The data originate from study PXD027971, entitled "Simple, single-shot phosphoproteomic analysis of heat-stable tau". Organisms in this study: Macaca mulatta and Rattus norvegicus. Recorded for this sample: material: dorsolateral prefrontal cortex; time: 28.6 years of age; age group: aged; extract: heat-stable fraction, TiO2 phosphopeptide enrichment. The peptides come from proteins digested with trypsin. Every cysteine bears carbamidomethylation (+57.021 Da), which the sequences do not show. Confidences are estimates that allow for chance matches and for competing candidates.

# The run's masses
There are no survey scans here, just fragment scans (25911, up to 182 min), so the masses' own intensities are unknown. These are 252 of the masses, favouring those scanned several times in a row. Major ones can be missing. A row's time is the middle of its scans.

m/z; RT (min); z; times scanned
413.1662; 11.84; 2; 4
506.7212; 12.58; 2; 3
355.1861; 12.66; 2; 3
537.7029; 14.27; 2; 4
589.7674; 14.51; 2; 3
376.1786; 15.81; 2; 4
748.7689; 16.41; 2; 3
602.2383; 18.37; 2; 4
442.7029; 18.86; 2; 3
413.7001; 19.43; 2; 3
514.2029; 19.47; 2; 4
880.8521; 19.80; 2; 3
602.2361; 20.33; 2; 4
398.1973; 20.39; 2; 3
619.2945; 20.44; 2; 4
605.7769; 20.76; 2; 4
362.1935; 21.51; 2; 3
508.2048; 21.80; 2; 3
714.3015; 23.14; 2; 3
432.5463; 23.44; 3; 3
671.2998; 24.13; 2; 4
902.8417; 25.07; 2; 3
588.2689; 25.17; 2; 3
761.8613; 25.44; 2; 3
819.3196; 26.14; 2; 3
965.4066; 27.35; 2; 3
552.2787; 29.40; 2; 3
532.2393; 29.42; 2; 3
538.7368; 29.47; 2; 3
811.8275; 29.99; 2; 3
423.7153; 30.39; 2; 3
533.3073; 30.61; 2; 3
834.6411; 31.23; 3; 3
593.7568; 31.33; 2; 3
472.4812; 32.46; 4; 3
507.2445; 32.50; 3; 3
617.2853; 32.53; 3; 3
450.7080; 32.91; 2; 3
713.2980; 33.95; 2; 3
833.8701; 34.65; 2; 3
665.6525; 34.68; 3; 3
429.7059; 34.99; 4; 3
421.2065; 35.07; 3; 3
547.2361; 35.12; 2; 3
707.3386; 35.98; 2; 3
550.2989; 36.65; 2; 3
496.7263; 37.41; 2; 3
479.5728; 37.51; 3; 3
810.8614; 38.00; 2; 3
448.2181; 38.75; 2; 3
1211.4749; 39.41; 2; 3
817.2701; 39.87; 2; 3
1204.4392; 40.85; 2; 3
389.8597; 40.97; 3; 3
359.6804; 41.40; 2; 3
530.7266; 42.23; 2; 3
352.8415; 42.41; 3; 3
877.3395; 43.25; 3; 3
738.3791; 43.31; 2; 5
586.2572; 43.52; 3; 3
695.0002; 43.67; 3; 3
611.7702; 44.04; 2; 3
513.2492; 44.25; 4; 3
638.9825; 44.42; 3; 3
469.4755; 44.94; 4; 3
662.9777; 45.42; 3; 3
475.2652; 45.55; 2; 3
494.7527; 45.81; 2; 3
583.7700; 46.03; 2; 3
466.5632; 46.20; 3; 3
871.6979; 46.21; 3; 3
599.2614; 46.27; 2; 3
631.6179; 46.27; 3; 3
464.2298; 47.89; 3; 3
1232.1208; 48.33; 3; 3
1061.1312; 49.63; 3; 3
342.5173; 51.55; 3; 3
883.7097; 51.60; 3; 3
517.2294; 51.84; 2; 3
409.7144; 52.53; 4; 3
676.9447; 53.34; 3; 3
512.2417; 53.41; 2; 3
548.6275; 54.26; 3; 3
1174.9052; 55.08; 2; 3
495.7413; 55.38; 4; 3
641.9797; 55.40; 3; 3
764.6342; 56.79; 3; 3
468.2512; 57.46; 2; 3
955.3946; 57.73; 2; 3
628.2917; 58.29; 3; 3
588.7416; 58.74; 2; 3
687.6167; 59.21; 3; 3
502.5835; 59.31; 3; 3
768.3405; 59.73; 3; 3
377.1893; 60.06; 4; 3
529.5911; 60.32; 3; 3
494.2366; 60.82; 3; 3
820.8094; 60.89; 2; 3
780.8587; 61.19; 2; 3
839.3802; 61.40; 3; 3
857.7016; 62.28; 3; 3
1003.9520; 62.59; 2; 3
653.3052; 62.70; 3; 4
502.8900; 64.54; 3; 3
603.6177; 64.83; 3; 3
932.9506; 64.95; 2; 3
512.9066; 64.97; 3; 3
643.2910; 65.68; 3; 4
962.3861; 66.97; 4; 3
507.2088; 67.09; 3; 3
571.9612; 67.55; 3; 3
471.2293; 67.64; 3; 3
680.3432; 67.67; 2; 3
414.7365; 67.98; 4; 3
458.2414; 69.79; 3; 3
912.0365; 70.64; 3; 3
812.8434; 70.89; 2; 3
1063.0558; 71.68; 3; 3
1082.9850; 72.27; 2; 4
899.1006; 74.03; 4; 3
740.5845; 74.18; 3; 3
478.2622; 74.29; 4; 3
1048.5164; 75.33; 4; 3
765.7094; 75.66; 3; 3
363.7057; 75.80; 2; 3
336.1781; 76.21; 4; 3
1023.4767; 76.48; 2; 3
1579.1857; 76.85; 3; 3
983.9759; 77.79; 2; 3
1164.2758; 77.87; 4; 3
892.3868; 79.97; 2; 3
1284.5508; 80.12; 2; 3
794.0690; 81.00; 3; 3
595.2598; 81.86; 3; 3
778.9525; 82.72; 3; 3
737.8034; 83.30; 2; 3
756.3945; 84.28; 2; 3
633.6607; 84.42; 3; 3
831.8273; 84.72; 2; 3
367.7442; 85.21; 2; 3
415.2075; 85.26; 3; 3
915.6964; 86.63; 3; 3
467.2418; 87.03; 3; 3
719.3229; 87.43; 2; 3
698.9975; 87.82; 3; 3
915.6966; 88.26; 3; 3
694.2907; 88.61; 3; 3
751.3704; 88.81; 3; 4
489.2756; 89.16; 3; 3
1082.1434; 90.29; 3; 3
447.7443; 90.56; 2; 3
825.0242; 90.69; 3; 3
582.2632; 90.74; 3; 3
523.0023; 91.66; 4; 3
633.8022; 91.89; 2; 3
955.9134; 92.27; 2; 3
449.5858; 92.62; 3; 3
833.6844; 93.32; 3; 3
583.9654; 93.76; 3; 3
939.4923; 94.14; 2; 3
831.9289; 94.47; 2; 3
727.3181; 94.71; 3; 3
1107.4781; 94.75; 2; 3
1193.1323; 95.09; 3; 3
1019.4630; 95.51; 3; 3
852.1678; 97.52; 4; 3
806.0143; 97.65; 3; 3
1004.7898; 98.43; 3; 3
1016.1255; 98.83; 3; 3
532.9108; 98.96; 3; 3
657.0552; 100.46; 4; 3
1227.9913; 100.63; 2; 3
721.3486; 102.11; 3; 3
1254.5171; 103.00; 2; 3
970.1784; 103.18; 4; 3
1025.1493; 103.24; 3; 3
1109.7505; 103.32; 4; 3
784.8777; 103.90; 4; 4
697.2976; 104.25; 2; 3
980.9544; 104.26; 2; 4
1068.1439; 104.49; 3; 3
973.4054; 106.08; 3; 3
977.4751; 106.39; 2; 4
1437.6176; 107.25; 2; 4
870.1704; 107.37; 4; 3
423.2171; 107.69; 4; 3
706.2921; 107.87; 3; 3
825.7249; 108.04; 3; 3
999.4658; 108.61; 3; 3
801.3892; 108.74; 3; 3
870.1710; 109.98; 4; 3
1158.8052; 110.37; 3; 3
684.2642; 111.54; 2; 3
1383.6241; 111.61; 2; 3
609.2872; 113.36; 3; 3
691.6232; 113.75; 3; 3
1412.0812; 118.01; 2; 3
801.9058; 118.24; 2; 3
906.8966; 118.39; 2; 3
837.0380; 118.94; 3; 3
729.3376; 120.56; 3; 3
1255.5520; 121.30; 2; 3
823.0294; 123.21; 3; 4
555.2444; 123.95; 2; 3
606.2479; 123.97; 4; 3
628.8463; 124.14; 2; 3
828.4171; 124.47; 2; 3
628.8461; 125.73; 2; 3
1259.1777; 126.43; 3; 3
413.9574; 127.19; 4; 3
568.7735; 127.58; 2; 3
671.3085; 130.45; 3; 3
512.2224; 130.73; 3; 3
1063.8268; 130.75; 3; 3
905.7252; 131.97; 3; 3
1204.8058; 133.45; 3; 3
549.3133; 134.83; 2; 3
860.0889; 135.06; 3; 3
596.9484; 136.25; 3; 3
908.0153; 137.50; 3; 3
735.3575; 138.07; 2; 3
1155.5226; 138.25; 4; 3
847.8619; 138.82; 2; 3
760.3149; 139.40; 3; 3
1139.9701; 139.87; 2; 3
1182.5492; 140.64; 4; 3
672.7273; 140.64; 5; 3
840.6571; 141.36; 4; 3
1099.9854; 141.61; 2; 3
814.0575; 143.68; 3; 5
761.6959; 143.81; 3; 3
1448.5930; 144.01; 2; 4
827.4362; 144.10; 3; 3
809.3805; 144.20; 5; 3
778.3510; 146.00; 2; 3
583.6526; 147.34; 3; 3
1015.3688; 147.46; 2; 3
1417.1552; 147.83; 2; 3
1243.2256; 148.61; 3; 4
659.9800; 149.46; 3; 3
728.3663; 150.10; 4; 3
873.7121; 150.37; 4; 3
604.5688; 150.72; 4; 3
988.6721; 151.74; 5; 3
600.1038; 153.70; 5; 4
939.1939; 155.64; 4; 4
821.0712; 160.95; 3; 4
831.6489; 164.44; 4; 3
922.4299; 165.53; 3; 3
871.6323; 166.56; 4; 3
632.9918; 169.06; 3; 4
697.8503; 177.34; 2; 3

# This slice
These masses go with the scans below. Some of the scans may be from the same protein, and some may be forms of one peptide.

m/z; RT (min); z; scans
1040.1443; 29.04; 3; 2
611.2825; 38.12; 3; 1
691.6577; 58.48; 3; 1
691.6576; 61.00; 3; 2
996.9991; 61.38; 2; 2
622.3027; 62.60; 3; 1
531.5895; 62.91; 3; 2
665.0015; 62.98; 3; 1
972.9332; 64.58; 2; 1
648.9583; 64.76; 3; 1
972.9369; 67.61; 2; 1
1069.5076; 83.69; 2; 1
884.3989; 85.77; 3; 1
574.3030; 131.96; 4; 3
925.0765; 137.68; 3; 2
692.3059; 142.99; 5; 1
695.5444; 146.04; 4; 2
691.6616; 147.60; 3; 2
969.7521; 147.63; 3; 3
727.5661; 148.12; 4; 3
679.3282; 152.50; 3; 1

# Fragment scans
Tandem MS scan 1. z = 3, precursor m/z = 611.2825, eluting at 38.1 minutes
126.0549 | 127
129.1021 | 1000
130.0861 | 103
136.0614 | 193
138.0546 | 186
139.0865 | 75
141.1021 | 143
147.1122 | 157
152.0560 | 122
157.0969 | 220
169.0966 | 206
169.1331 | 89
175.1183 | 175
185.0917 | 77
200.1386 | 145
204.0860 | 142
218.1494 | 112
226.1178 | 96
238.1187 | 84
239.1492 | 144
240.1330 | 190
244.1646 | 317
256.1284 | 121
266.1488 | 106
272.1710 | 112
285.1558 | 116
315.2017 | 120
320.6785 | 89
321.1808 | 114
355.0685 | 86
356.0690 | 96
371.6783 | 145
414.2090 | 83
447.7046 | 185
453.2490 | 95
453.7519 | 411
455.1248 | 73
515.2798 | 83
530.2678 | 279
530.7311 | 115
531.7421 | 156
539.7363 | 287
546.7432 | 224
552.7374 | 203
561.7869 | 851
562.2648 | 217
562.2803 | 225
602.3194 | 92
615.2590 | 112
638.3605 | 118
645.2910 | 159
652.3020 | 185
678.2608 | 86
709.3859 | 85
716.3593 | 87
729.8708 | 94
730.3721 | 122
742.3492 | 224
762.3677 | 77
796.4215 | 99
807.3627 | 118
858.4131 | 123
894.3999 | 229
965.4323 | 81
Peptide call: GVQKPAGPS[+79.9663]TSPDGNSPR
Confidence: low, 45%
Other contenders: GVQKPAGPSTS[+79.9663]PDGNSPR (very low, 35%); GVQKPAGPST[+79.9663]SPDGNSPR (very low, 15%)
The fragments leave the site open.
What each peak is under the best match:
- 129.10: a_2
- 139.09: b_2-H2O
- 157.10: b_2
- 175.12: y_1
- 226.12: internal PAG
- 272.17: y_2
- 285.16: b_3
- 371.68: y_7²⁺
- 453.25: b_10-H3PO4²⁺
- 530.27: y_5
- 638.36: b_7
- 645.29: y_6
- 742.35: y_7

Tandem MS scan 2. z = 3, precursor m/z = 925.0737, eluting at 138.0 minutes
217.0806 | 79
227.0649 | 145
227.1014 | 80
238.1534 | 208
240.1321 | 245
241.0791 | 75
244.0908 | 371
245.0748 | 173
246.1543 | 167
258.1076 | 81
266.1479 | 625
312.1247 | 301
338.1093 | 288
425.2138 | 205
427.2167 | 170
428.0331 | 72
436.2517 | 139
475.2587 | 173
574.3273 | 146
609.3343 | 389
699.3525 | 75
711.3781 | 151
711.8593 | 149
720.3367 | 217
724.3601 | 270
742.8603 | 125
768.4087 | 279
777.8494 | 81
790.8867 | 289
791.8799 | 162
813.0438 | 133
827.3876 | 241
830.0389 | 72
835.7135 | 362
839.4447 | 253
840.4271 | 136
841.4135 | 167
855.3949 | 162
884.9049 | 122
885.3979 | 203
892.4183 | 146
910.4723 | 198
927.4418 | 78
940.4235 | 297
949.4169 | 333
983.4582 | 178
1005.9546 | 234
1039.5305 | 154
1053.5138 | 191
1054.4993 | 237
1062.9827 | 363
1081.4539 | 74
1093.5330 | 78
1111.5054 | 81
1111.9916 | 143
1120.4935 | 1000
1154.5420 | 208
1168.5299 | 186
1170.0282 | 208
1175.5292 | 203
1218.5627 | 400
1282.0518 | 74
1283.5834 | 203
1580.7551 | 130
Peptide call: LGS[+79.9663]PVDNLEDVDRDDLTDDSVFTR
Confidence: high, 90%
Other contenders: none
What each peak is:
- 217.08: internal TD
- 227.06: internal ED-H2O
- 240.13: b_3-H3PO4
- 245.07: internal ED
- 338.11: b_3
- 436.25: b_5-H3PO4
- 609.33: y_5
- 720.34: y_12²⁺
- 724.36: y_6
- 777.85: y_13²⁺
- 827.39: y_14²⁺
- 884.90: y_15²⁺
- 892.42: p-H3PO4³⁺
- 940.42: y_8
- 949.42: y_16²⁺
- 1005.95: y_17²⁺
- 1053.51: y_9
- 1062.98: y_18²⁺
- 1111.51: y_19-H2O²⁺
- 1111.99: y_19-NH3²⁺
- 1120.49: y_19²⁺
- 1168.53: y_10
- 1170.03: y_20²⁺
- 1218.56: y_21²⁺
- 1283.58: y_11

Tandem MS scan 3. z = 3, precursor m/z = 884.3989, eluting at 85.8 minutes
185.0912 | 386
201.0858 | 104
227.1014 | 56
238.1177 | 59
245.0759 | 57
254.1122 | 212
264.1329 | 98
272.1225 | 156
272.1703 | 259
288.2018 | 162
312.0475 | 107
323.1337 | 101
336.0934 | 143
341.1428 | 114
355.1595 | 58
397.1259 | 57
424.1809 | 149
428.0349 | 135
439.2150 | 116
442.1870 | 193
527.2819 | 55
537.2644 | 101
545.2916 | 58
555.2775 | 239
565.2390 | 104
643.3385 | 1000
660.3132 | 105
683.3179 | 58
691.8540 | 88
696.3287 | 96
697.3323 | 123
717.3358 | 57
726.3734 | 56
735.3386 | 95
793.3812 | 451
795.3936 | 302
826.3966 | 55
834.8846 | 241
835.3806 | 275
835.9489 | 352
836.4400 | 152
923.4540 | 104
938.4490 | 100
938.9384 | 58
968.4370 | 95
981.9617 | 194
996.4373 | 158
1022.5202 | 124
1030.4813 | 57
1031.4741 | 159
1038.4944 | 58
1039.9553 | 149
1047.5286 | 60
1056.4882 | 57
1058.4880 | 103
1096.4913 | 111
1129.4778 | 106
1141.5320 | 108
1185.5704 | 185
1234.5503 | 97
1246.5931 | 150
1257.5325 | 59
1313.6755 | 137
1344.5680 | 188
Peptide call: SPSSTLSGPDLAGHSSSATST[+79.9663]PEELR
Confidence: low, 55%
Other contenders: SPSSTLSGPDLAGHSSSATS[+79.9663]TPEELR (very low, 10%); SPSSTLSGPDLAGHSSSAT[+79.9663]STPEELR (very low, 10%); SPSSTLSGPDLAGHSSS[+79.9663]ATSTPEELR (very low, 10%); something else (very low, 15%)
The fragments leave the site open.
What each peak is under the best match:
- 185.09: b_2
- 254.11: b_3-H2O
- 272.12: b_3
- 288.20: y_2
- 341.14: b_4-H2O
- 442.19: b_5-H2O
- 555.28: b_6-H2O
- 643.34: y_5
- 660.31: b_7
- 717.34: b_8
- 726.37: y_6-H3PO4
- 996.44: y_19²⁺
- 1039.96: y_20²⁺
- 1096.49: y_21²⁺
- 1141.53: y_23-H3PO4²⁺
- 1246.59: y_12-H3PO4
- 1257.53: y_11
- 1344.57: y_12

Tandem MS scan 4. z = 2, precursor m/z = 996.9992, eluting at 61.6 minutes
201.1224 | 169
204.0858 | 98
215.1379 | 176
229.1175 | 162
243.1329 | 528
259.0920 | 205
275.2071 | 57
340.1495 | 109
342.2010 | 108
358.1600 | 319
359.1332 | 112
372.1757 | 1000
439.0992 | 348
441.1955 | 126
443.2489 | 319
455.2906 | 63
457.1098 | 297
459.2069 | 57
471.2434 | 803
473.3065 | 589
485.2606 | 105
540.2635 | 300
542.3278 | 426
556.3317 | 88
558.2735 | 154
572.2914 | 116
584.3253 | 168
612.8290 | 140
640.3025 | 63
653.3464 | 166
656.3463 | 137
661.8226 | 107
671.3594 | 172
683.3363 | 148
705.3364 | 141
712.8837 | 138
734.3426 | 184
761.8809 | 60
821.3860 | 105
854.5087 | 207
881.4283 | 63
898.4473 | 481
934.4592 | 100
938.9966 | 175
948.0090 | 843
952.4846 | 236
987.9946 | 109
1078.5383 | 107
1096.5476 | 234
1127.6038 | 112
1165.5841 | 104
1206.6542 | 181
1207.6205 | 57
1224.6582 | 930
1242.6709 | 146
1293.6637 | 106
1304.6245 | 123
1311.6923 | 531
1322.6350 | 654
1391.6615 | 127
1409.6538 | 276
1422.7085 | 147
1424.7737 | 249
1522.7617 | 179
Peptide call: IEEVLSPEGSPSKS[+79.9663]PTKK
Confidence: very high, 98%
Other contenders: none
What each peak is:
- 201.12: internal LS
- 215.14: a_2
- 229.12: internal EV
- 243.13: b_2
- 259.09: internal EE
- 275.21: y_2
- 340.15: internal EEV-H2O
- 342.20: internal EVL
- 358.16: internal EEV
- 372.18: b_3
- 443.25: a_4
- 455.29: y_4-H2O
- 471.24: b_4
- 473.31: y_4
- 540.26: y_10-NH3²⁺
- 542.33: y_5-H3PO4
- 556.33: a_5
- 584.33: b_5
- 612.83: y_12-H3PO4²⁺
- 640.30: y_5
- 653.35: b_6-H2O
- 656.35: y_13-H3PO4²⁺
- 661.82: y_12²⁺
- 671.36: b_6
- 705.34: y_13²⁺
- 712.88: y_14-H3PO4²⁺
- 761.88: y_14²⁺
- 854.51: y_8-H3PO4
- 948.01: p-H3PO4²⁺
- 952.48: y_8
- 987.99: p-H2O²⁺
- 1078.54: y_10-H2O
- 1096.55: y_10
- 1127.60: y_11-H3PO4
- 1224.66: y_12-H3PO4
- 1304.62: y_12-H2O
- 1311.69: y_13-H3PO4
- 1322.64: y_12
- 1391.66: y_13-H2O
- 1409.65: y_13
- 1422.71: b_14-H3PO4
- 1424.77: y_14-H3PO4
- 1522.76: y_14

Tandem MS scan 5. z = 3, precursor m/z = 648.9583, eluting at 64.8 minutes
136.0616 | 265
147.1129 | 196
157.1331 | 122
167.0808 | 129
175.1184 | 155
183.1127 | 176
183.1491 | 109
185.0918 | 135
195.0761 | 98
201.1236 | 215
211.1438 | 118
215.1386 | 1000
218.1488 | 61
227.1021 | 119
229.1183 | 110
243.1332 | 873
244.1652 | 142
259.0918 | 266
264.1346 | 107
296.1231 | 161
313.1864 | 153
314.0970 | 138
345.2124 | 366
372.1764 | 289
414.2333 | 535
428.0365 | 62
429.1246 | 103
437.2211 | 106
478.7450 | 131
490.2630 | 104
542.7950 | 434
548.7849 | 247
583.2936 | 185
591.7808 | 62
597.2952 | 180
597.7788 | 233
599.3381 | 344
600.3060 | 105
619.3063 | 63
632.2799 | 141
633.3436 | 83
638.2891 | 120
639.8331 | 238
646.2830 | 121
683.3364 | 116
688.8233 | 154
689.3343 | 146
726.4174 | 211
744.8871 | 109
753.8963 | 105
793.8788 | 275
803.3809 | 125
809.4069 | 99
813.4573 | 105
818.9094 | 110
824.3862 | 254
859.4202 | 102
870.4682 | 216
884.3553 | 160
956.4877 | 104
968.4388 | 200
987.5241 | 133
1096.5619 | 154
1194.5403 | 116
Peptide call: IEEVLS[+79.9663]PEGSPSKS[+79.9663]PTK
Confidence: high, 95%
Other contenders: none
What each peak is:
- 147.11: y_1
- 167.08: internal SP-H2O
- 185.09: internal SP
- 201.12: internal EV-CO
- 215.14: a_2
- 227.10: internal PE
- 229.12: internal EV
- 243.13: b_2
- 259.09: internal EE
- 313.19: internal PSK
- 345.21: y_3
- 372.18: b_3
- 414.23: y_4-H3PO4
- 548.78: y_11-H3PO4²⁺
- 597.78: y_11²⁺
- 632.28: y_12-H3PO4²⁺
- 688.82: y_13-H3PO4²⁺
- 726.42: y_7-H3PO4
- 824.39: y_7
- 870.47: y_9-H3PO4
- 968.44: y_9
- 1096.56: y_11-H3PO4
- 1194.54: y_11

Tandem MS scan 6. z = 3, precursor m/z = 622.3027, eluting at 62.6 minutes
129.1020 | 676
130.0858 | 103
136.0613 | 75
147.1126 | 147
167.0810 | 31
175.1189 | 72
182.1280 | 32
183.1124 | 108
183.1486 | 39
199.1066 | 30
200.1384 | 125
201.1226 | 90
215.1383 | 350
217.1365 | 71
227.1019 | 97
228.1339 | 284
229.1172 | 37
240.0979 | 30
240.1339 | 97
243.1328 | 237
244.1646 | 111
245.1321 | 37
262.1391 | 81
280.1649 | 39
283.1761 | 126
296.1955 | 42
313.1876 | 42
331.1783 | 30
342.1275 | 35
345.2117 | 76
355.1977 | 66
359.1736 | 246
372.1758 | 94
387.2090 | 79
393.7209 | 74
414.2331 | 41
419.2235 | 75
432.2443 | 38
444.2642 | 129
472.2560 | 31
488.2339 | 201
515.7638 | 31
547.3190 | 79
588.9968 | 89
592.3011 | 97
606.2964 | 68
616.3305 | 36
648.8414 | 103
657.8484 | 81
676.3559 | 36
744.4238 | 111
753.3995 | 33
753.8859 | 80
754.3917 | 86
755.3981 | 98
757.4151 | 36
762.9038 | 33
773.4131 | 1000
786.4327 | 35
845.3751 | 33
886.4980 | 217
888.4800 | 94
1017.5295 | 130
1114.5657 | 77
Relative to scan 5, this peptide measures about 79.97 Da lighter. The peaks in common include scan 5's b_2, b_3, y_1 and y_3. Shifted by that mass: scan 5's y_7 to 744.42, y_9 to 888.48, y_11 to 1114.57.
Peptide call: IEEVLS[+79.9663]PEGSPSKSPTK
Confidence: very high, 99%
Other contenders: none
What each peak is:
- 129.10: y_1-H2O
- 130.09: y_1-NH3
- 147.11: y_1
- 215.14: a_2
- 243.13: b_2
- 313.19: internal PSK
- 345.21: y_3
- 372.18: b_3
- 414.23: y_4-H2O
- 432.24: y_4
- 592.30: y_12-H3PO4²⁺
- 648.84: y_13-H3PO4²⁺
- 744.42: y_7
- 762.90: y_15-H3PO4²⁺
- 888.48: y_9
- 1017.53: y_10
- 1114.57: y_11
Looks chimeric with: GGIMLPEKSQGK/2 at m/z 622.84, with b_3 228.13, b_4 359.17, y_4 419.22, b_5 472.26, y_5 547.32, y_7 773.41, y_8 886.50

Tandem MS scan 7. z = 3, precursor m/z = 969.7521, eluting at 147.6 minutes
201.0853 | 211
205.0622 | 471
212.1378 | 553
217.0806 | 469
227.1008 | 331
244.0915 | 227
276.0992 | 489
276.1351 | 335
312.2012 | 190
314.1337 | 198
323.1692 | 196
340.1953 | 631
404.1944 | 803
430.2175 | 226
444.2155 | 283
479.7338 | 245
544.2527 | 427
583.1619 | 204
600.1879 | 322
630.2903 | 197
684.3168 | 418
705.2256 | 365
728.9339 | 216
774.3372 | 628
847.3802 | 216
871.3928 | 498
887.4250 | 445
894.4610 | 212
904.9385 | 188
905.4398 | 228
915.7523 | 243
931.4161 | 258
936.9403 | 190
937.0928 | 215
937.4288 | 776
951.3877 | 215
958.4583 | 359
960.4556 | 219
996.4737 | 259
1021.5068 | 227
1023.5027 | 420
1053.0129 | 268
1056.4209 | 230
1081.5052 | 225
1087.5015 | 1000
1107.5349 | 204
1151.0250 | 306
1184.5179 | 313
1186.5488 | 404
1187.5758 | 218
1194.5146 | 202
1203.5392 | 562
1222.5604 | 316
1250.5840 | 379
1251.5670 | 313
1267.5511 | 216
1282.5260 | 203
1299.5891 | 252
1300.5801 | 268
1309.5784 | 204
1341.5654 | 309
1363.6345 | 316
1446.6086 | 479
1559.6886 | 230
Peptide call: KM[+15.9949]GAPESGLAEYLFDKHTLGDS[+79.9663]DNES
Confidence: low, 55%
Other contenders: KM[+15.9949]GAPESGLAEYLFDKHTLGDSDNES[+79.9663] (low, 45%)
The fragments leave the site open.
What each peak is under the best match:
- 201.09: internal AE
- 205.06: internal M[+15.9949]G
- 212.14: b_2-CH4SO
- 217.08: y_2-H2O
- 227.10: internal PE
- 244.09: internal NE
- 276.10: internal M[+15.9949]GA
- 276.14: b_2
- 314.13: internal PES
- 340.20: b_4-CH4SO
- 404.19: b_4
- 444.22: b_9²⁺
- 479.73: b_10²⁺
- 544.25: b_11²⁺
- 630.29: b_6
- 705.23: y_7-H3PO4
- 774.34: b_8
- 887.43: b_9
- 894.46: b_10-CH4SO
- 936.94: b_17-H2O²⁺
- 937.09: p-H3PO4³⁺
- 937.43: b_17-NH3²⁺
- 958.46: b_10
- 996.47: b_18²⁺
- 1023.50: b_11-CH4SO
- 1053.01: b_19²⁺
- 1056.42: y_10-H3PO4
- 1087.50: b_11
- 1184.52: y_11-H3PO4
- 1203.54: y_22-H3PO4²⁺
- 1267.55: y_24-H3PO4²⁺
- 1363.63: b_13
- 1446.61: y_13-H3PO4
- 1559.69: y_14-H3PO4

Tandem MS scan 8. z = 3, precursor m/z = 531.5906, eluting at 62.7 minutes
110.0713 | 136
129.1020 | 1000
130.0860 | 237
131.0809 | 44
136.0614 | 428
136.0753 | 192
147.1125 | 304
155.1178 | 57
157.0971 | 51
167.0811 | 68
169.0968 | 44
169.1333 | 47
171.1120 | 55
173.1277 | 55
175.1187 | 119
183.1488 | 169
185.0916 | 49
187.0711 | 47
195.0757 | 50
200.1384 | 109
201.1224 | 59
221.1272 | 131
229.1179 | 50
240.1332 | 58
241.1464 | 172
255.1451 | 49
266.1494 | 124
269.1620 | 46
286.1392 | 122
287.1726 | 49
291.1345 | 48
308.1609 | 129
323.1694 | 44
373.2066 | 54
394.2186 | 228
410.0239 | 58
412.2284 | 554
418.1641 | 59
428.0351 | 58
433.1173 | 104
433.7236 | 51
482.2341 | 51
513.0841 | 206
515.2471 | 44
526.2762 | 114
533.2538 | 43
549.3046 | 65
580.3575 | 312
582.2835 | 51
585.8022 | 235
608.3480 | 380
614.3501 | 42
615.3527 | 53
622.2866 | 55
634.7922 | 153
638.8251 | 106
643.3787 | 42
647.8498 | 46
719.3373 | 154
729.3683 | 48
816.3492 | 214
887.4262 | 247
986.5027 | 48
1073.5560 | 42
Peptide call: RAPSPVVS[+79.9663]PTEMNK
Confidence: very high, 99%
Other contenders: none
What each peak is:
- 129.10: y_1-H2O
- 130.09: y_1-NH3
- 131.08: y_2²⁺
- 147.11: y_1
- 255.15: b_5²⁺
- 394.22: b_4-H2O
- 412.23: b_4
- 580.36: a_6
- 585.80: y_11-H3PO4²⁺
- 608.35: b_6
- 622.29: y_5
- 719.34: y_6
- 887.43: y_8-H3PO4
- 986.50: y_9-H3PO4

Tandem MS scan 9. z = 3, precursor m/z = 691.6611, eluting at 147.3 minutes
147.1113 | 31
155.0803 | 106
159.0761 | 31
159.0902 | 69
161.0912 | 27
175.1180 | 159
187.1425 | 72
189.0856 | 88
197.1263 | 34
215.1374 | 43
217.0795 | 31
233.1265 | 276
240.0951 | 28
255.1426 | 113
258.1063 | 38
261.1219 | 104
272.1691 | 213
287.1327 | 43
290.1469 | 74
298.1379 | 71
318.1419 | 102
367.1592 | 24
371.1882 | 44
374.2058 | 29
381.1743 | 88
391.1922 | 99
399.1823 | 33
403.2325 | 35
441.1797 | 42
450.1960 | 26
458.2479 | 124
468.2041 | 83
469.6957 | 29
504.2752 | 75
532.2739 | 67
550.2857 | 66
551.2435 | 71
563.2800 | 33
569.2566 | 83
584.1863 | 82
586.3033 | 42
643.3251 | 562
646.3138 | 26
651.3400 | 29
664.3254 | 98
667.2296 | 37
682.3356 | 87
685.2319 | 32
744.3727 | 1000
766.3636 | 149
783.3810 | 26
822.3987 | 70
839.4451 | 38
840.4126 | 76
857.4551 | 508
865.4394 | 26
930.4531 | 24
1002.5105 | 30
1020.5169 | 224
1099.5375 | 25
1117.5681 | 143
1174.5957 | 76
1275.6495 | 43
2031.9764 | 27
Peptide call: TSS[+79.9663]LDTITGPYLTGQWPR
Confidence: high, 90%
Other contenders: none
What each peak is:
- 155.08: internal GP
- 159.08: internal TG
- 159.09: immonium W
- 161.09: a_2
- 175.12: y_1
- 187.14: internal TI-CO
- 189.09: b_2
- 197.13: internal TI-H2O
- 215.14: internal TI
- 217.08: internal DT
- 233.13: internal PY-CO
- 255.14: y_2-NH3
- 258.11: b_3-H3PO4
- 261.12: internal PY
- 272.17: y_2
- 287.13: internal TGQ
- 318.14: internal GPY
- 371.19: b_4-H3PO4
- 374.21: internal PYL
- 458.25: y_3
- 532.27: internal PYLTG
- 550.29: y_9-H2O²⁺
- 584.19: b_5
- 586.30: y_4
- 643.33: y_5
- 667.23: b_6-H2O
- 685.23: b_6
- 744.37: y_6
- 839.45: y_7-H2O
- 857.46: y_7
- 1002.51: y_8-H2O
- 1020.52: y_8
- 1117.57: y_9
- 1174.60: y_10
- 1275.65: y_11

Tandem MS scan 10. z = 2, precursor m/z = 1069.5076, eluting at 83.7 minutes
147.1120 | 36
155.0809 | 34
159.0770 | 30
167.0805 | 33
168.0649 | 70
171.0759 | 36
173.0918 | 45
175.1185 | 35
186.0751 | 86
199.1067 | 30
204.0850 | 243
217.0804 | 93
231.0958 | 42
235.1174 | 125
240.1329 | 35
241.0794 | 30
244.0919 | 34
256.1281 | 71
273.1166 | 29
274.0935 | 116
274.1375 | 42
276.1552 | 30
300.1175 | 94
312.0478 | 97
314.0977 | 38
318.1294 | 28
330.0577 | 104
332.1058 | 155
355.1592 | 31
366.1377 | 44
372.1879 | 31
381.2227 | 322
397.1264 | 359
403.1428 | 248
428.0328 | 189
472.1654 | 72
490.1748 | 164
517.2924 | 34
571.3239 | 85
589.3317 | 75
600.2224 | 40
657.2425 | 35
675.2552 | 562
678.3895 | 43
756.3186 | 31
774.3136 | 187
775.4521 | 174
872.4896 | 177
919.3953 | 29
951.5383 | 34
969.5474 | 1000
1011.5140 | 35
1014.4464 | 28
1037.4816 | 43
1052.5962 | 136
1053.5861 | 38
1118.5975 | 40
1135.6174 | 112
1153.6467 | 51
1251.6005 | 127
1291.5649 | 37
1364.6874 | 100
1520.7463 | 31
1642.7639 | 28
Peptide call: [+42.0106]-SSDASQGVITT[+79.9663]PPPPSIPHK
Confidence: high, 95%
Other contenders: none
What each peak is:
- 147.11: y_1
- 159.08: internal AS
- 217.08: b_2
- 235.12: internal PH
- 273.12: internal SQG
- 314.10: b_3-H2O
- 332.11: b_3
- 372.19: internal SQGV
- 381.22: y_3
- 403.14: b_4
- 472.17: b_5-H2O
- 490.17: b_5
- 589.33: internal PPPPSI
- 600.22: b_6-H2O
- 657.24: b_7-H2O
- 675.26: b_7
- 678.39: y_6
- 756.32: b_8-H2O
- 774.31: b_8
- 775.45: y_7
- 872.49: y_8
- 951.54: y_9-H2O
- 969.55: y_9
- 1052.60: y_10-H3PO4
- 1251.60: y_11
- 1364.69: y_12

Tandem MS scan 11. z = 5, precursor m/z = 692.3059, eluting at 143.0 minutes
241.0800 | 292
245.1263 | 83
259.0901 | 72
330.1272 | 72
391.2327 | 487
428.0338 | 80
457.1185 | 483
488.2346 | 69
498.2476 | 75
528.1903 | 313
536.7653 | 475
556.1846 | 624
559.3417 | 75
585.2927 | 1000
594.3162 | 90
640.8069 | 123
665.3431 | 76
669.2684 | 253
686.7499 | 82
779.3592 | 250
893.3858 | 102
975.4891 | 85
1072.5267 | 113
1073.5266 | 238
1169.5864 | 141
Peptide call: EDDDVIVNKPHVS[+79.9663]DEEEEEPPFYHHPFK
Confidence: low, 60%
Other contenders: something else (low, 40%)
What each peak is:
- 241.08: internal EE-H2O
- 245.13: internal PF
- 259.09: internal EE
- 330.13: internal DDV
- 391.23: y_3
- 457.12: b_4-H2O
- 488.23: y_7²⁺
- 536.77: y_8²⁺
- 556.18: b_5-H2O
- 585.29: y_9²⁺
- 640.81: y_10-H2O²⁺
- 665.34: y_5
- 669.27: b_6-H2O
- 779.36: internal PPFYHH
- 975.49: y_7
- 1072.53: y_8
- 1169.59: y_9

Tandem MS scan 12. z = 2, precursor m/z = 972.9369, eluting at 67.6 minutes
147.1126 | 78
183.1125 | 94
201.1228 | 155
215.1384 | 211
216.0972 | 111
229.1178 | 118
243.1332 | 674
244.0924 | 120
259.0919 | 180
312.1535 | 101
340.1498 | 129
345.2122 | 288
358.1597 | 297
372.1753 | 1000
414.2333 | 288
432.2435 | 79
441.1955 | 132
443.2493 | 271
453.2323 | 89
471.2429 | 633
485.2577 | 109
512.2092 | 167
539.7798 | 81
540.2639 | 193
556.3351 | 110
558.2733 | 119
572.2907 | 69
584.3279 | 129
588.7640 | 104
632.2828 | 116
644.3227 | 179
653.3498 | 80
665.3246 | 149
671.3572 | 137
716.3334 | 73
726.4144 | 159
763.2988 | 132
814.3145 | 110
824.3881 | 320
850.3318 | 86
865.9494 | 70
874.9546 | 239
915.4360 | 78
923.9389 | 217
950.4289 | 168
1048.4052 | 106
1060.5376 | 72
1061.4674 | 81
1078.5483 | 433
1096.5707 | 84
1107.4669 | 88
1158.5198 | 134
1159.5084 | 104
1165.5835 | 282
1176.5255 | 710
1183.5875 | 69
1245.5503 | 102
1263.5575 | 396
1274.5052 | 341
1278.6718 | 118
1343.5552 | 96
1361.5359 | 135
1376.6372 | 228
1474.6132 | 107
The same neutral mass as scan 5, in a different charge state, but 3 min later. A modification may sit on another residue here, which would move the fragments between the two sites. The peaks in common include scan 5's b_2, b_3, y_1, y_3 and y_7.
Peptide call: IEEVLSPEGS[+79.9663]PSKS[+79.9663]PTK
Confidence: high, 90%
Other contenders: IEEVLSPEGS[+79.9663]PS[+79.9663]KSPTK (very low, 5%)
The fragments leave the site open.
What each peak is under the best match:
- 147.11: y_1
- 183.11: internal LS-H2O
- 201.12: internal LS
- 215.14: a_2
- 229.12: internal EV
- 243.13: b_2
- 259.09: internal EE
- 340.15: internal EEV-H2O
- 345.21: y_3
- 358.16: internal EEV
- 372.18: b_3
- 414.23: y_4-H3PO4
- 443.25: a_4
- 453.23: b_4-H2O
- 471.24: b_4
- 512.21: y_4
- 556.34: a_5
- 584.33: b_5
- 588.76: y_11-H3PO4²⁺
- 632.28: y_12-H3PO4²⁺
- 653.35: b_6-H2O
- 671.36: b_6
- 726.41: y_7-H3PO4
- 824.39: y_7
- 923.94: p-H3PO4²⁺
- 950.43: y_9-H3PO4
- 1048.41: y_9
- 1176.53: y_11-H3PO4
- 1263.56: y_12-H3PO4
- 1274.51: y_11
- 1361.54: y_12
- 1376.64: y_13-H3PO4
- 1474.61: y_13

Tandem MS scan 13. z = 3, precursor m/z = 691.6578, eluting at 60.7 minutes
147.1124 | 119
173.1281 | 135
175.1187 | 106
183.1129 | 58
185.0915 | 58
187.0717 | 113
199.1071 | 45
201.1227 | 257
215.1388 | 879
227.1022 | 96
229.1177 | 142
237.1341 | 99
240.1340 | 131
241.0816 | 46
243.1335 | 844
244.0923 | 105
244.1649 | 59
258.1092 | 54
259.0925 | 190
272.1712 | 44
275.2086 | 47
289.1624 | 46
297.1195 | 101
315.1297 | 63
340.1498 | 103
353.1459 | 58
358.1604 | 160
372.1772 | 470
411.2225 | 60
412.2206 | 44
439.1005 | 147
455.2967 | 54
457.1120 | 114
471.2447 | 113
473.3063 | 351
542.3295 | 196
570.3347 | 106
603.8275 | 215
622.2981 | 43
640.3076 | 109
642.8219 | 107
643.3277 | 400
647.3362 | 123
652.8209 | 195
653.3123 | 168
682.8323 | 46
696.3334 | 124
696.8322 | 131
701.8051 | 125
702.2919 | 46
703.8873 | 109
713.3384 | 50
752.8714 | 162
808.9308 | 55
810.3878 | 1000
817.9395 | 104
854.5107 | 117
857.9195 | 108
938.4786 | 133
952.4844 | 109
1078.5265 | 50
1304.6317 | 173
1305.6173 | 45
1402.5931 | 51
Against scan 4, this peptide measures about 79.97 Da heavier. Shared peaks include scan 4's b_2, b_3, b_4, y_2, y_4, y_5 and y_8. Moved by the same mass, divided by the ion's charge: scan 4's y_12 to 1402.59, y_12²⁺ to 701.81.
Peptide call: IEEVLSPEGS[+79.9663]PSKS[+79.9663]PTKK
Confidence: high, 95%
Other contenders: none
What each peak is:
- 147.11: y_1
- 173.13: internal LS-CO
- 183.11: internal LS-H2O
- 185.09: internal SP
- 187.07: internal EG
- 199.11: internal PT
- 201.12: internal LS
- 215.14: a_2
- 227.10: internal PE
- 229.12: internal EV
- 241.08: internal EE-H2O
- 243.13: b_2
- 259.09: internal EE
- 275.21: y_2
- 340.15: internal EEV-H2O
- 358.16: internal EEV
- 372.18: b_3
- 455.30: y_4-H2O
- 471.24: b_4
- 473.31: y_4
- 542.33: y_5-H3PO4
- 622.30: y_5-H2O
- 640.31: y_5
- 652.82: y_12-H3PO4²⁺
- 696.33: y_13-H3PO4²⁺
- 696.83: y_13-H3PO4²⁺ M+1
- 701.81: y_12²⁺
- 752.87: y_14-H3PO4²⁺
- 854.51: y_8-H3PO4
- 952.48: y_8
- 1078.53: y_10-H3PO4
- 1304.63: y_12-H3PO4
- 1402.59: y_12

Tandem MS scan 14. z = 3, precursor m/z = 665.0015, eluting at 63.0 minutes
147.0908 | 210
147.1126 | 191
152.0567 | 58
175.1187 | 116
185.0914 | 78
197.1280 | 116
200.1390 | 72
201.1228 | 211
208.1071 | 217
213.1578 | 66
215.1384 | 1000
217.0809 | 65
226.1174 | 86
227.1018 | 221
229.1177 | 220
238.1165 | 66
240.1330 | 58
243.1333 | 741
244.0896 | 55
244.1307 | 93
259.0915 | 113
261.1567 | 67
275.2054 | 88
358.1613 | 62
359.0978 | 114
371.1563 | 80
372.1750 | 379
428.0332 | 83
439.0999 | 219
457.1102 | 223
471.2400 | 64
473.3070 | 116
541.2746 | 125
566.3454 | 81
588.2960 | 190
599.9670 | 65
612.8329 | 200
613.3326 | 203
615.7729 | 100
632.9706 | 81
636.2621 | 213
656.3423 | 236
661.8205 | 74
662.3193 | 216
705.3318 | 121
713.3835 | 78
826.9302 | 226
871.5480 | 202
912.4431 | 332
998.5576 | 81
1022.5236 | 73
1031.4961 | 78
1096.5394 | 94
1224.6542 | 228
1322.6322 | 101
The same neutral mass as scan 4, in a different charge state. Recurring here: scan 4's b_3, b_4, y_2, y_4, y_10, y_12, y_12²⁺ and y_13²⁺.
Peptide call: IEEVLSPEGSPSKS[+79.9663]PTKK
Confidence: low, 60%
Other contenders: IEEVLSPEGS[+79.9663]PSKSPTKK (very low, 20%); IEEVLSPEGSPS[+79.9663]KSPTKK (very low, 15%)
The fragments leave the site open.
What each peak is under the best match:
- 147.11: y_1
- 185.09: internal SP
- 201.12: internal LS
- 213.16: internal VL
- 215.14: a_2
- 227.10: internal PE
- 229.12: internal EV
- 243.13: b_2
- 259.09: internal EE
- 275.21: y_2
- 358.16: internal EEV
- 371.16: internal SPEG
- 372.18: b_3
- 471.24: b_4
- 473.31: y_4
- 541.27: y_15³⁺
- 612.83: y_12-H3PO4²⁺
- 613.33: y_12-H3PO4²⁺ M+1
- 656.34: y_13-H3PO4²⁺
- 661.82: y_12²⁺
- 705.33: y_13²⁺
- 998.56: y_10-H3PO4
- 1096.54: y_10
- 1224.65: y_12-H3PO4
- 1322.63: y_12

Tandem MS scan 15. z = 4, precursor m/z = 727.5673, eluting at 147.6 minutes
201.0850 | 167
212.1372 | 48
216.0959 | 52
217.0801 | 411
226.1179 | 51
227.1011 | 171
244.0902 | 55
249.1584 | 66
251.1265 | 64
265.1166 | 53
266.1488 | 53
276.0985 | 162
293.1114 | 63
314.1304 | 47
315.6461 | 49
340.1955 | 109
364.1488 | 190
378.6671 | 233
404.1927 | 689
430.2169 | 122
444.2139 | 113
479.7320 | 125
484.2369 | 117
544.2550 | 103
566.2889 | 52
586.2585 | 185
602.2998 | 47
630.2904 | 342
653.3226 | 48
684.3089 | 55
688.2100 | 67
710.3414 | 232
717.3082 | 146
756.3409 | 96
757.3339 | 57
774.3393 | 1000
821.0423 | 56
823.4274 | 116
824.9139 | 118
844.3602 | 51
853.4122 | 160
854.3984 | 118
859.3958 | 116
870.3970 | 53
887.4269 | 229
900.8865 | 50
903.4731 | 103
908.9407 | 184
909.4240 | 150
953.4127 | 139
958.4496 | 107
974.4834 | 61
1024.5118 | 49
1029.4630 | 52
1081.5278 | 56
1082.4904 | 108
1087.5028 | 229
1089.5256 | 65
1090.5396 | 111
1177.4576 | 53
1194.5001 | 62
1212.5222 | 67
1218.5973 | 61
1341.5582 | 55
Peptide call: KM[+15.9949]GAPESGLAEYLFDKHTLGDS[+79.9663]DNES
Confidence: low, 55%
Other contenders: KM[+15.9949]GAPESGLAEYLFDKHTLGDSDNES[+79.9663] (very low, 25%); KM[+15.9949]GAPESGLAEYLFDKHT[+79.9663]LGDSDNES (very low, 10%)
The fragments leave the site open.
What each peak is under the best match:
- 201.09: internal AE
- 212.14: b_2-CH4SO
- 216.10: internal NE-CO
- 217.08: y_2-H2O
- 226.12: internal GAP
- 227.10: internal PE
- 244.09: internal NE
- 251.13: b_5²⁺
- 265.12: internal EY-CO
- 276.10: internal M[+15.9949]GA
- 293.11: internal EY
- 314.13: internal PES
- 315.65: b_6²⁺
- 340.20: b_4-CH4SO
- 364.15: internal AEY
- 378.67: b_8-H2O²⁺
- 404.19: b_4
- 444.21: b_9²⁺
- 479.73: b_10²⁺
- 484.24: internal PESGL
- 544.26: b_11²⁺
- 566.29: b_6-CH4SO
- 630.29: b_6
- 653.32: b_7-CH4SO
- 710.34: b_8-CH4SO
- 717.31: b_7
- 756.34: b_8-H2O
- 774.34: b_8
- 823.43: b_9-CH4SO
- 870.40: b_9-NH3
- 887.43: b_9
- 958.45: b_10
- 1081.53: b_20²⁺
- 1087.50: b_11

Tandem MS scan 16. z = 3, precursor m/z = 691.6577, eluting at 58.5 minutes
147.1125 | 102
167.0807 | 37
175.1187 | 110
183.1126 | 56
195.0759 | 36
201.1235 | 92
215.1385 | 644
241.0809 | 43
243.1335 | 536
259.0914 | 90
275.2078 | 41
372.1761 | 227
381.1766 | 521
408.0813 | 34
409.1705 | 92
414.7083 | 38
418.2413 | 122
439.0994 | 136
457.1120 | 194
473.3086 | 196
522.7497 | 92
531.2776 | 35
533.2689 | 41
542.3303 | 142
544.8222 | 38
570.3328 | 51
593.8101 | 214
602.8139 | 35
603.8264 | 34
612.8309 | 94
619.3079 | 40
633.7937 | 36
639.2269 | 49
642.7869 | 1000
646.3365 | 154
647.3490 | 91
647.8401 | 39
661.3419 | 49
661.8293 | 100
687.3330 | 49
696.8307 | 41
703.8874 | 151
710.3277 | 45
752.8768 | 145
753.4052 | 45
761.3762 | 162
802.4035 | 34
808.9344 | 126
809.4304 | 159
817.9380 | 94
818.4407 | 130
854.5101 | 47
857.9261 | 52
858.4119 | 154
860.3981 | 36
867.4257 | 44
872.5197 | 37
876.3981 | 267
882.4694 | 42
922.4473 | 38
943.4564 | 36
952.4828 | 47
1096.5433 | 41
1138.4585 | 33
Same precursor as scan 13, but 2 min earlier. A modification may sit on another residue here, which would move the fragments between the two sites. The peaks in common include scan 13's b_2, b_3, y_1, y_2, y_4 and y_8.
Peptide call: IEEVLS[+79.9663]PEGSPSKS[+79.9663]PTKK
Confidence: high, 95%
Other contenders: none
What each peak is:
- 147.11: y_1
- 215.14: a_2
- 243.13: b_2
- 275.21: y_2
- 372.18: b_3
- 473.31: y_4
- 542.33: y_5-H3PO4
- 612.83: y_12-H3PO4²⁺
- 752.88: y_14-H3PO4²⁺
- 802.40: y_15-H3PO4²⁺
- 854.51: y_8-H3PO4
- 952.48: y_8
- 1096.54: y_10

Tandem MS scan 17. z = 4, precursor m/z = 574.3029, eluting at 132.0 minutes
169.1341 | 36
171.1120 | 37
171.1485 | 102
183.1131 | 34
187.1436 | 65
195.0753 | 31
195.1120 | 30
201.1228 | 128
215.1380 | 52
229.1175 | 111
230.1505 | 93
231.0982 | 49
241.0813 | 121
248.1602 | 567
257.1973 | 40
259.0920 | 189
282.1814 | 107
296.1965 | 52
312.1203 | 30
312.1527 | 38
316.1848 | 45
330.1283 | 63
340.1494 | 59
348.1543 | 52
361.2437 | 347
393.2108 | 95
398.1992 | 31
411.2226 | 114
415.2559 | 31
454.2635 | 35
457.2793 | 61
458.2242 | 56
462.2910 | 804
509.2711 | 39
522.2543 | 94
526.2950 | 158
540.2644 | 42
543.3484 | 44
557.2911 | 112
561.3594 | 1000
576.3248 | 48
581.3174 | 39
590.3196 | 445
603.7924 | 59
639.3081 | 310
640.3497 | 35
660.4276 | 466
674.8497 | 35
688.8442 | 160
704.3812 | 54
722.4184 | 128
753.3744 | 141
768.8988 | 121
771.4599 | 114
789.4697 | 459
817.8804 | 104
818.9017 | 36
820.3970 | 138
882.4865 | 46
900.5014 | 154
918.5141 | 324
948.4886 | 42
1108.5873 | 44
Peptide call: no peptide assigned

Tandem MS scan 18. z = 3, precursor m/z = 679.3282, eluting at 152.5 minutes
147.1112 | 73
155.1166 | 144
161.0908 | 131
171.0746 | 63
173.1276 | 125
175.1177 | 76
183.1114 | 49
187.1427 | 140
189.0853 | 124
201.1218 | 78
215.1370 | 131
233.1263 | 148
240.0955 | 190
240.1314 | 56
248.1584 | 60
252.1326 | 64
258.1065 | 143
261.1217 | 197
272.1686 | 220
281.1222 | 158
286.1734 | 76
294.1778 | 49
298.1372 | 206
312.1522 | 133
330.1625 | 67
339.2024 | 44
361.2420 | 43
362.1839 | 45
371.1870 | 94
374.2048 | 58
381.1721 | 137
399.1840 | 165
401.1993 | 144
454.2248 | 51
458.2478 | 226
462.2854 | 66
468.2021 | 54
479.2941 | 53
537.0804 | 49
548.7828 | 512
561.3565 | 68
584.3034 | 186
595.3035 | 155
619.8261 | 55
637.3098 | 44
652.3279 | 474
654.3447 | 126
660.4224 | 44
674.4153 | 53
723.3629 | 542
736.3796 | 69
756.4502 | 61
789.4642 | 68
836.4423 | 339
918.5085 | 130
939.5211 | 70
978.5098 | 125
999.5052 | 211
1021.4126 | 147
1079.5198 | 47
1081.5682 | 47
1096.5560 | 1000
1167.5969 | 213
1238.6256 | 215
Peptide call: TSS[+79.9663]LDTLAAPYLAGHWPR
Confidence: moderate, 65%
Other contenders: TSSLDT[+79.9663]LAAPYLAGHWPR (very low, 15%); TS[+79.9663]SLDTLAAPYLAGHWPR (very low, 15%)
The fragments leave the site open.
What each peak is under the best match:
- 161.09: a_2
- 171.07: b_2-H2O
- 175.12: y_1
- 187.14: internal TL-CO
- 189.09: b_2
- 215.14: internal TL
- 233.13: internal PY-CO
- 240.13: internal AAP
- 258.11: b_3-H3PO4
- 261.12: internal PY
- 272.17: y_2
- 286.17: internal TLA
- 312.15: internal LDT-H2O
- 330.16: internal LDT
- 362.18: y_6²⁺
- 371.19: b_4-H3PO4
- 374.20: internal PYL
- 401.20: internal DTLA
- 458.25: y_3
- 548.78: y_9²⁺
- 584.30: y_10²⁺
- 595.30: y_4
- 619.83: y_11²⁺
- 652.33: y_5
- 723.36: y_6
- 836.44: y_7
- 999.51: y_8
- 1079.52: y_9-NH3
- 1096.56: y_9
- 1167.60: y_10
- 1238.63: y_11

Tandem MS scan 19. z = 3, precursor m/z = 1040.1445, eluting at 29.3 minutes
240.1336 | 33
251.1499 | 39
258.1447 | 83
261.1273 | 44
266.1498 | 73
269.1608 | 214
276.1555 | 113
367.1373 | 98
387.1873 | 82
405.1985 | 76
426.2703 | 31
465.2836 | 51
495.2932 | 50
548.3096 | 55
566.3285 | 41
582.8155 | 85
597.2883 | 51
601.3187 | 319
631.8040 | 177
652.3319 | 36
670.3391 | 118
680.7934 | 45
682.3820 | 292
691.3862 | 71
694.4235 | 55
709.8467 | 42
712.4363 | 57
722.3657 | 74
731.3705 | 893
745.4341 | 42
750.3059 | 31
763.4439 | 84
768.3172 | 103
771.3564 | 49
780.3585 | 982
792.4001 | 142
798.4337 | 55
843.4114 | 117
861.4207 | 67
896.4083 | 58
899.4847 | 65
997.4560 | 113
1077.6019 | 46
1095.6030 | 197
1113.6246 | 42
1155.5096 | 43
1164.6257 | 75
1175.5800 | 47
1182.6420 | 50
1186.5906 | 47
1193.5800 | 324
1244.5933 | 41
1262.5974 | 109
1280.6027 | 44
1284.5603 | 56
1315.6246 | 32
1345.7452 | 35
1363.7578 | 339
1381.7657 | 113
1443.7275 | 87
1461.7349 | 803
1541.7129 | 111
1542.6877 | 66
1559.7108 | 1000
Peptide call: no reliable match

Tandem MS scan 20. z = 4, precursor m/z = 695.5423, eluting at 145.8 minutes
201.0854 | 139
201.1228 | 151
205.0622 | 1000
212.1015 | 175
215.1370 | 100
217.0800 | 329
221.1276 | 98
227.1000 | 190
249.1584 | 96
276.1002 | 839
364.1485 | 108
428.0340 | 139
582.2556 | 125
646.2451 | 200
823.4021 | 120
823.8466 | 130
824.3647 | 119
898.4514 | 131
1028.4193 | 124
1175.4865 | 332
Peptide call: M[+15.9949]GAPESGLAEYLFDKHTLGDS[+79.9663]DNES
Confidence: very low, 20%
Other contenders: M[+15.9949]GAPESGLAEYLFDKHTLGDSDNES[+79.9663] (very low, 20%); M[+15.9949]GAPESGLAEYLFDKHT[+79.9663]LGDSDNES (very low, 10%); M[+15.9949]GAPES[+79.9663]GLAEYLFDKHTLGDSDNES (very low, 5%); something else (low, 45%)
The fragments leave the site open.
What each peak is under the best match:
- 201.09: internal AE
- 205.06: b_2
- 212.10: b_3-CH4SO
- 215.14: internal TL
- 217.08: y_2-H2O
- 276.10: b_3
- 364.15: internal AEY
- 582.26: b_7-CH4SO
- 646.25: b_7

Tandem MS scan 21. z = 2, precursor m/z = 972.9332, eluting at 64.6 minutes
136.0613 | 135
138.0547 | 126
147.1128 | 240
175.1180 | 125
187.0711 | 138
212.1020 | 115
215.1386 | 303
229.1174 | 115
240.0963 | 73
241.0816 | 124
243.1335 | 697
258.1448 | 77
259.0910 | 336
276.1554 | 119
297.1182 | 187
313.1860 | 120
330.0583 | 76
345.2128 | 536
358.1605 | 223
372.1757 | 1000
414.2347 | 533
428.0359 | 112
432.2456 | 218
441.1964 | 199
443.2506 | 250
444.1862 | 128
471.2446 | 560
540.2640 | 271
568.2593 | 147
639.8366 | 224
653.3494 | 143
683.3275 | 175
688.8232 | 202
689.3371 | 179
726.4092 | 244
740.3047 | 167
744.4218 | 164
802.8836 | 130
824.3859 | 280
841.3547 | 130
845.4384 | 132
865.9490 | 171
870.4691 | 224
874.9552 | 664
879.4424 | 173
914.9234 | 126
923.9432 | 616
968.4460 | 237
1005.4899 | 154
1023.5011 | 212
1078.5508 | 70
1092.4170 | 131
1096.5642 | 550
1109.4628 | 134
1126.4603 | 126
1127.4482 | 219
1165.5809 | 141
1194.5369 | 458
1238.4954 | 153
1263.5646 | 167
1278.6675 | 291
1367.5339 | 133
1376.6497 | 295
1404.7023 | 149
The same neutral mass as scan 5, at another charge and at about the same time. Recurring here: that scan's b_2, b_3, y_1, y_3, y_7, y_9 and y_11.
Peptide call: IEEVLS[+79.9663]PEGSPSKS[+79.9663]PTK
Confidence: low, 60%
Other contenders: IEEVLS[+79.9663]PEGSPS[+79.9663]KSPTK (very low, 25%); IEEVLS[+79.9663]PEGS[+79.9663]PSKSPTK (very low, 10%)
The fragments leave the site open.
What each peak is under the best match:
- 147.11: y_1
- 187.07: internal EG
- 215.14: a_2
- 229.12: internal EV
- 241.08: internal EE-H2O
- 243.13: b_2
- 259.09: internal EE
- 313.19: internal PSK
- 345.21: y_3
- 358.16: internal EEV
- 372.18: b_3
- 414.23: y_4-H3PO4
- 443.25: a_4
- 471.24: b_4
- 653.35: b_6-H3PO4
- 688.82: y_13-H3PO4²⁺
- 726.41: y_7-H3PO4
- 802.88: y_15-H3PO4²⁺
- 824.39: y_7
- 870.47: y_9-H3PO4
- 879.44: b_8-H3PO4
- 923.94: p-H3PO4²⁺
- 968.45: y_9
- 1023.50: b_10-H3PO4
- 1096.56: y_11-H3PO4
- 1194.54: y_11
- 1263.56: y_12-H3PO4
- 1376.65: y_13-H3PO4

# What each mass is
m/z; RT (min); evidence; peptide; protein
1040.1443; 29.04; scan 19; unlabelled; -
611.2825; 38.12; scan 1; GVQKPAGPS[+79.9663]TSPDGNSPR (site uncertain); PRAG1
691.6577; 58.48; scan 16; IEEVLS[+79.9663]PEGSPSKS[+79.9663]PTKK; Class II aldolase/adducin N-terminal domain-containing protein (A0A8J8XTH3)
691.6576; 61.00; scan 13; IEEVLSPEGS[+79.9663]PSKS[+79.9663]PTKK; Class II aldolase/adducin N-terminal domain-containing protein (A0A8J8XTH3)
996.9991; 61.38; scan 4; IEEVLSPEGSPSKS[+79.9663]PTKK; Class II aldolase/adducin N-terminal domain-containing protein (A0A8J8XTH3)
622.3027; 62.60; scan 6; IEEVLS[+79.9663]PEGSPSKSPTK; Class II aldolase/adducin N-terminal domain-containing protein (A0A8J8XTH3)
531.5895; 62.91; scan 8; RAPSPVVS[+79.9663]PTEMNK; SHANK2
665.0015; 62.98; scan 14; IEEVLSPEGSPSKS[+79.9663]PTKK (site uncertain); Class II aldolase/adducin N-terminal domain-containing protein (A0A8J8XTH3)
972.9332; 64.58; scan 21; IEEVLS[+79.9663]PEGSPSKS[+79.9663]PTK (site uncertain); Class II aldolase/adducin N-terminal domain-containing protein (A0A8J8XTH3)
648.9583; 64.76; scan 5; IEEVLS[+79.9663]PEGSPSKS[+79.9663]PTK; Class II aldolase/adducin N-terminal domain-containing protein (A0A8J8XTH3)
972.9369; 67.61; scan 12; IEEVLSPEGS[+79.9663]PSKS[+79.9663]PTK (site uncertain); Class II aldolase/adducin N-terminal domain-containing protein (A0A8J8XTH3)
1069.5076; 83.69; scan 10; [+42.0106]-SSDASQGVITT[+79.9663]PPPPSIPHK; Class II aldolase/adducin N-terminal domain-containing protein (A0A8J8XTH3)
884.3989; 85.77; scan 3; SPSSTLSGPDLAGHSSSATST[+79.9663]PEELR (site uncertain); PRR36
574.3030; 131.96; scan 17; unlabelled; -
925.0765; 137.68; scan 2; LGS[+79.9663]PVDNLEDVDRDDLTDDSVFTR; ZNF318
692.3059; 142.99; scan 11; EDDDVIVNKPHVS[+79.9663]DEEEEEPPFYHHPFK (uncertain); SON, if the peptide is right
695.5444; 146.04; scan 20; M[+15.9949]GAPESGLAEYLFDKHTLGDS[+79.9663]DNES (only a guess); Ferritin (F7F2L7), if the peptide is right
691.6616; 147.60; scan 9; TSS[+79.9663]LDTITGPYLTGQWPR; GLCCI1
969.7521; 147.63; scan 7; KM[+15.9949]GAPESGLAEYLFDKHTLGDS[+79.9663]DNES (site uncertain); Ferritin (F7F2L7)
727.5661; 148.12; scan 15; KM[+15.9949]GAPESGLAEYLFDKHTLGDS[+79.9663]DNES (site uncertain); Ferritin (F7F2L7)
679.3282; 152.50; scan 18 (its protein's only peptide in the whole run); TSS[+79.9663]LDTLAAPYLAGHWPR (site uncertain); FAM117B (rests on one peptide)

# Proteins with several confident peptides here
- Scans 4, 5, 6, 10, 12, 13, 14, 16 and 21: 3 peptides of Class II aldolase/adducin N-terminal domain-containing protein (EGK_20056, A0A8J8XTH3). These scans cover residues 2-21 and 668-685 of its 706 residues.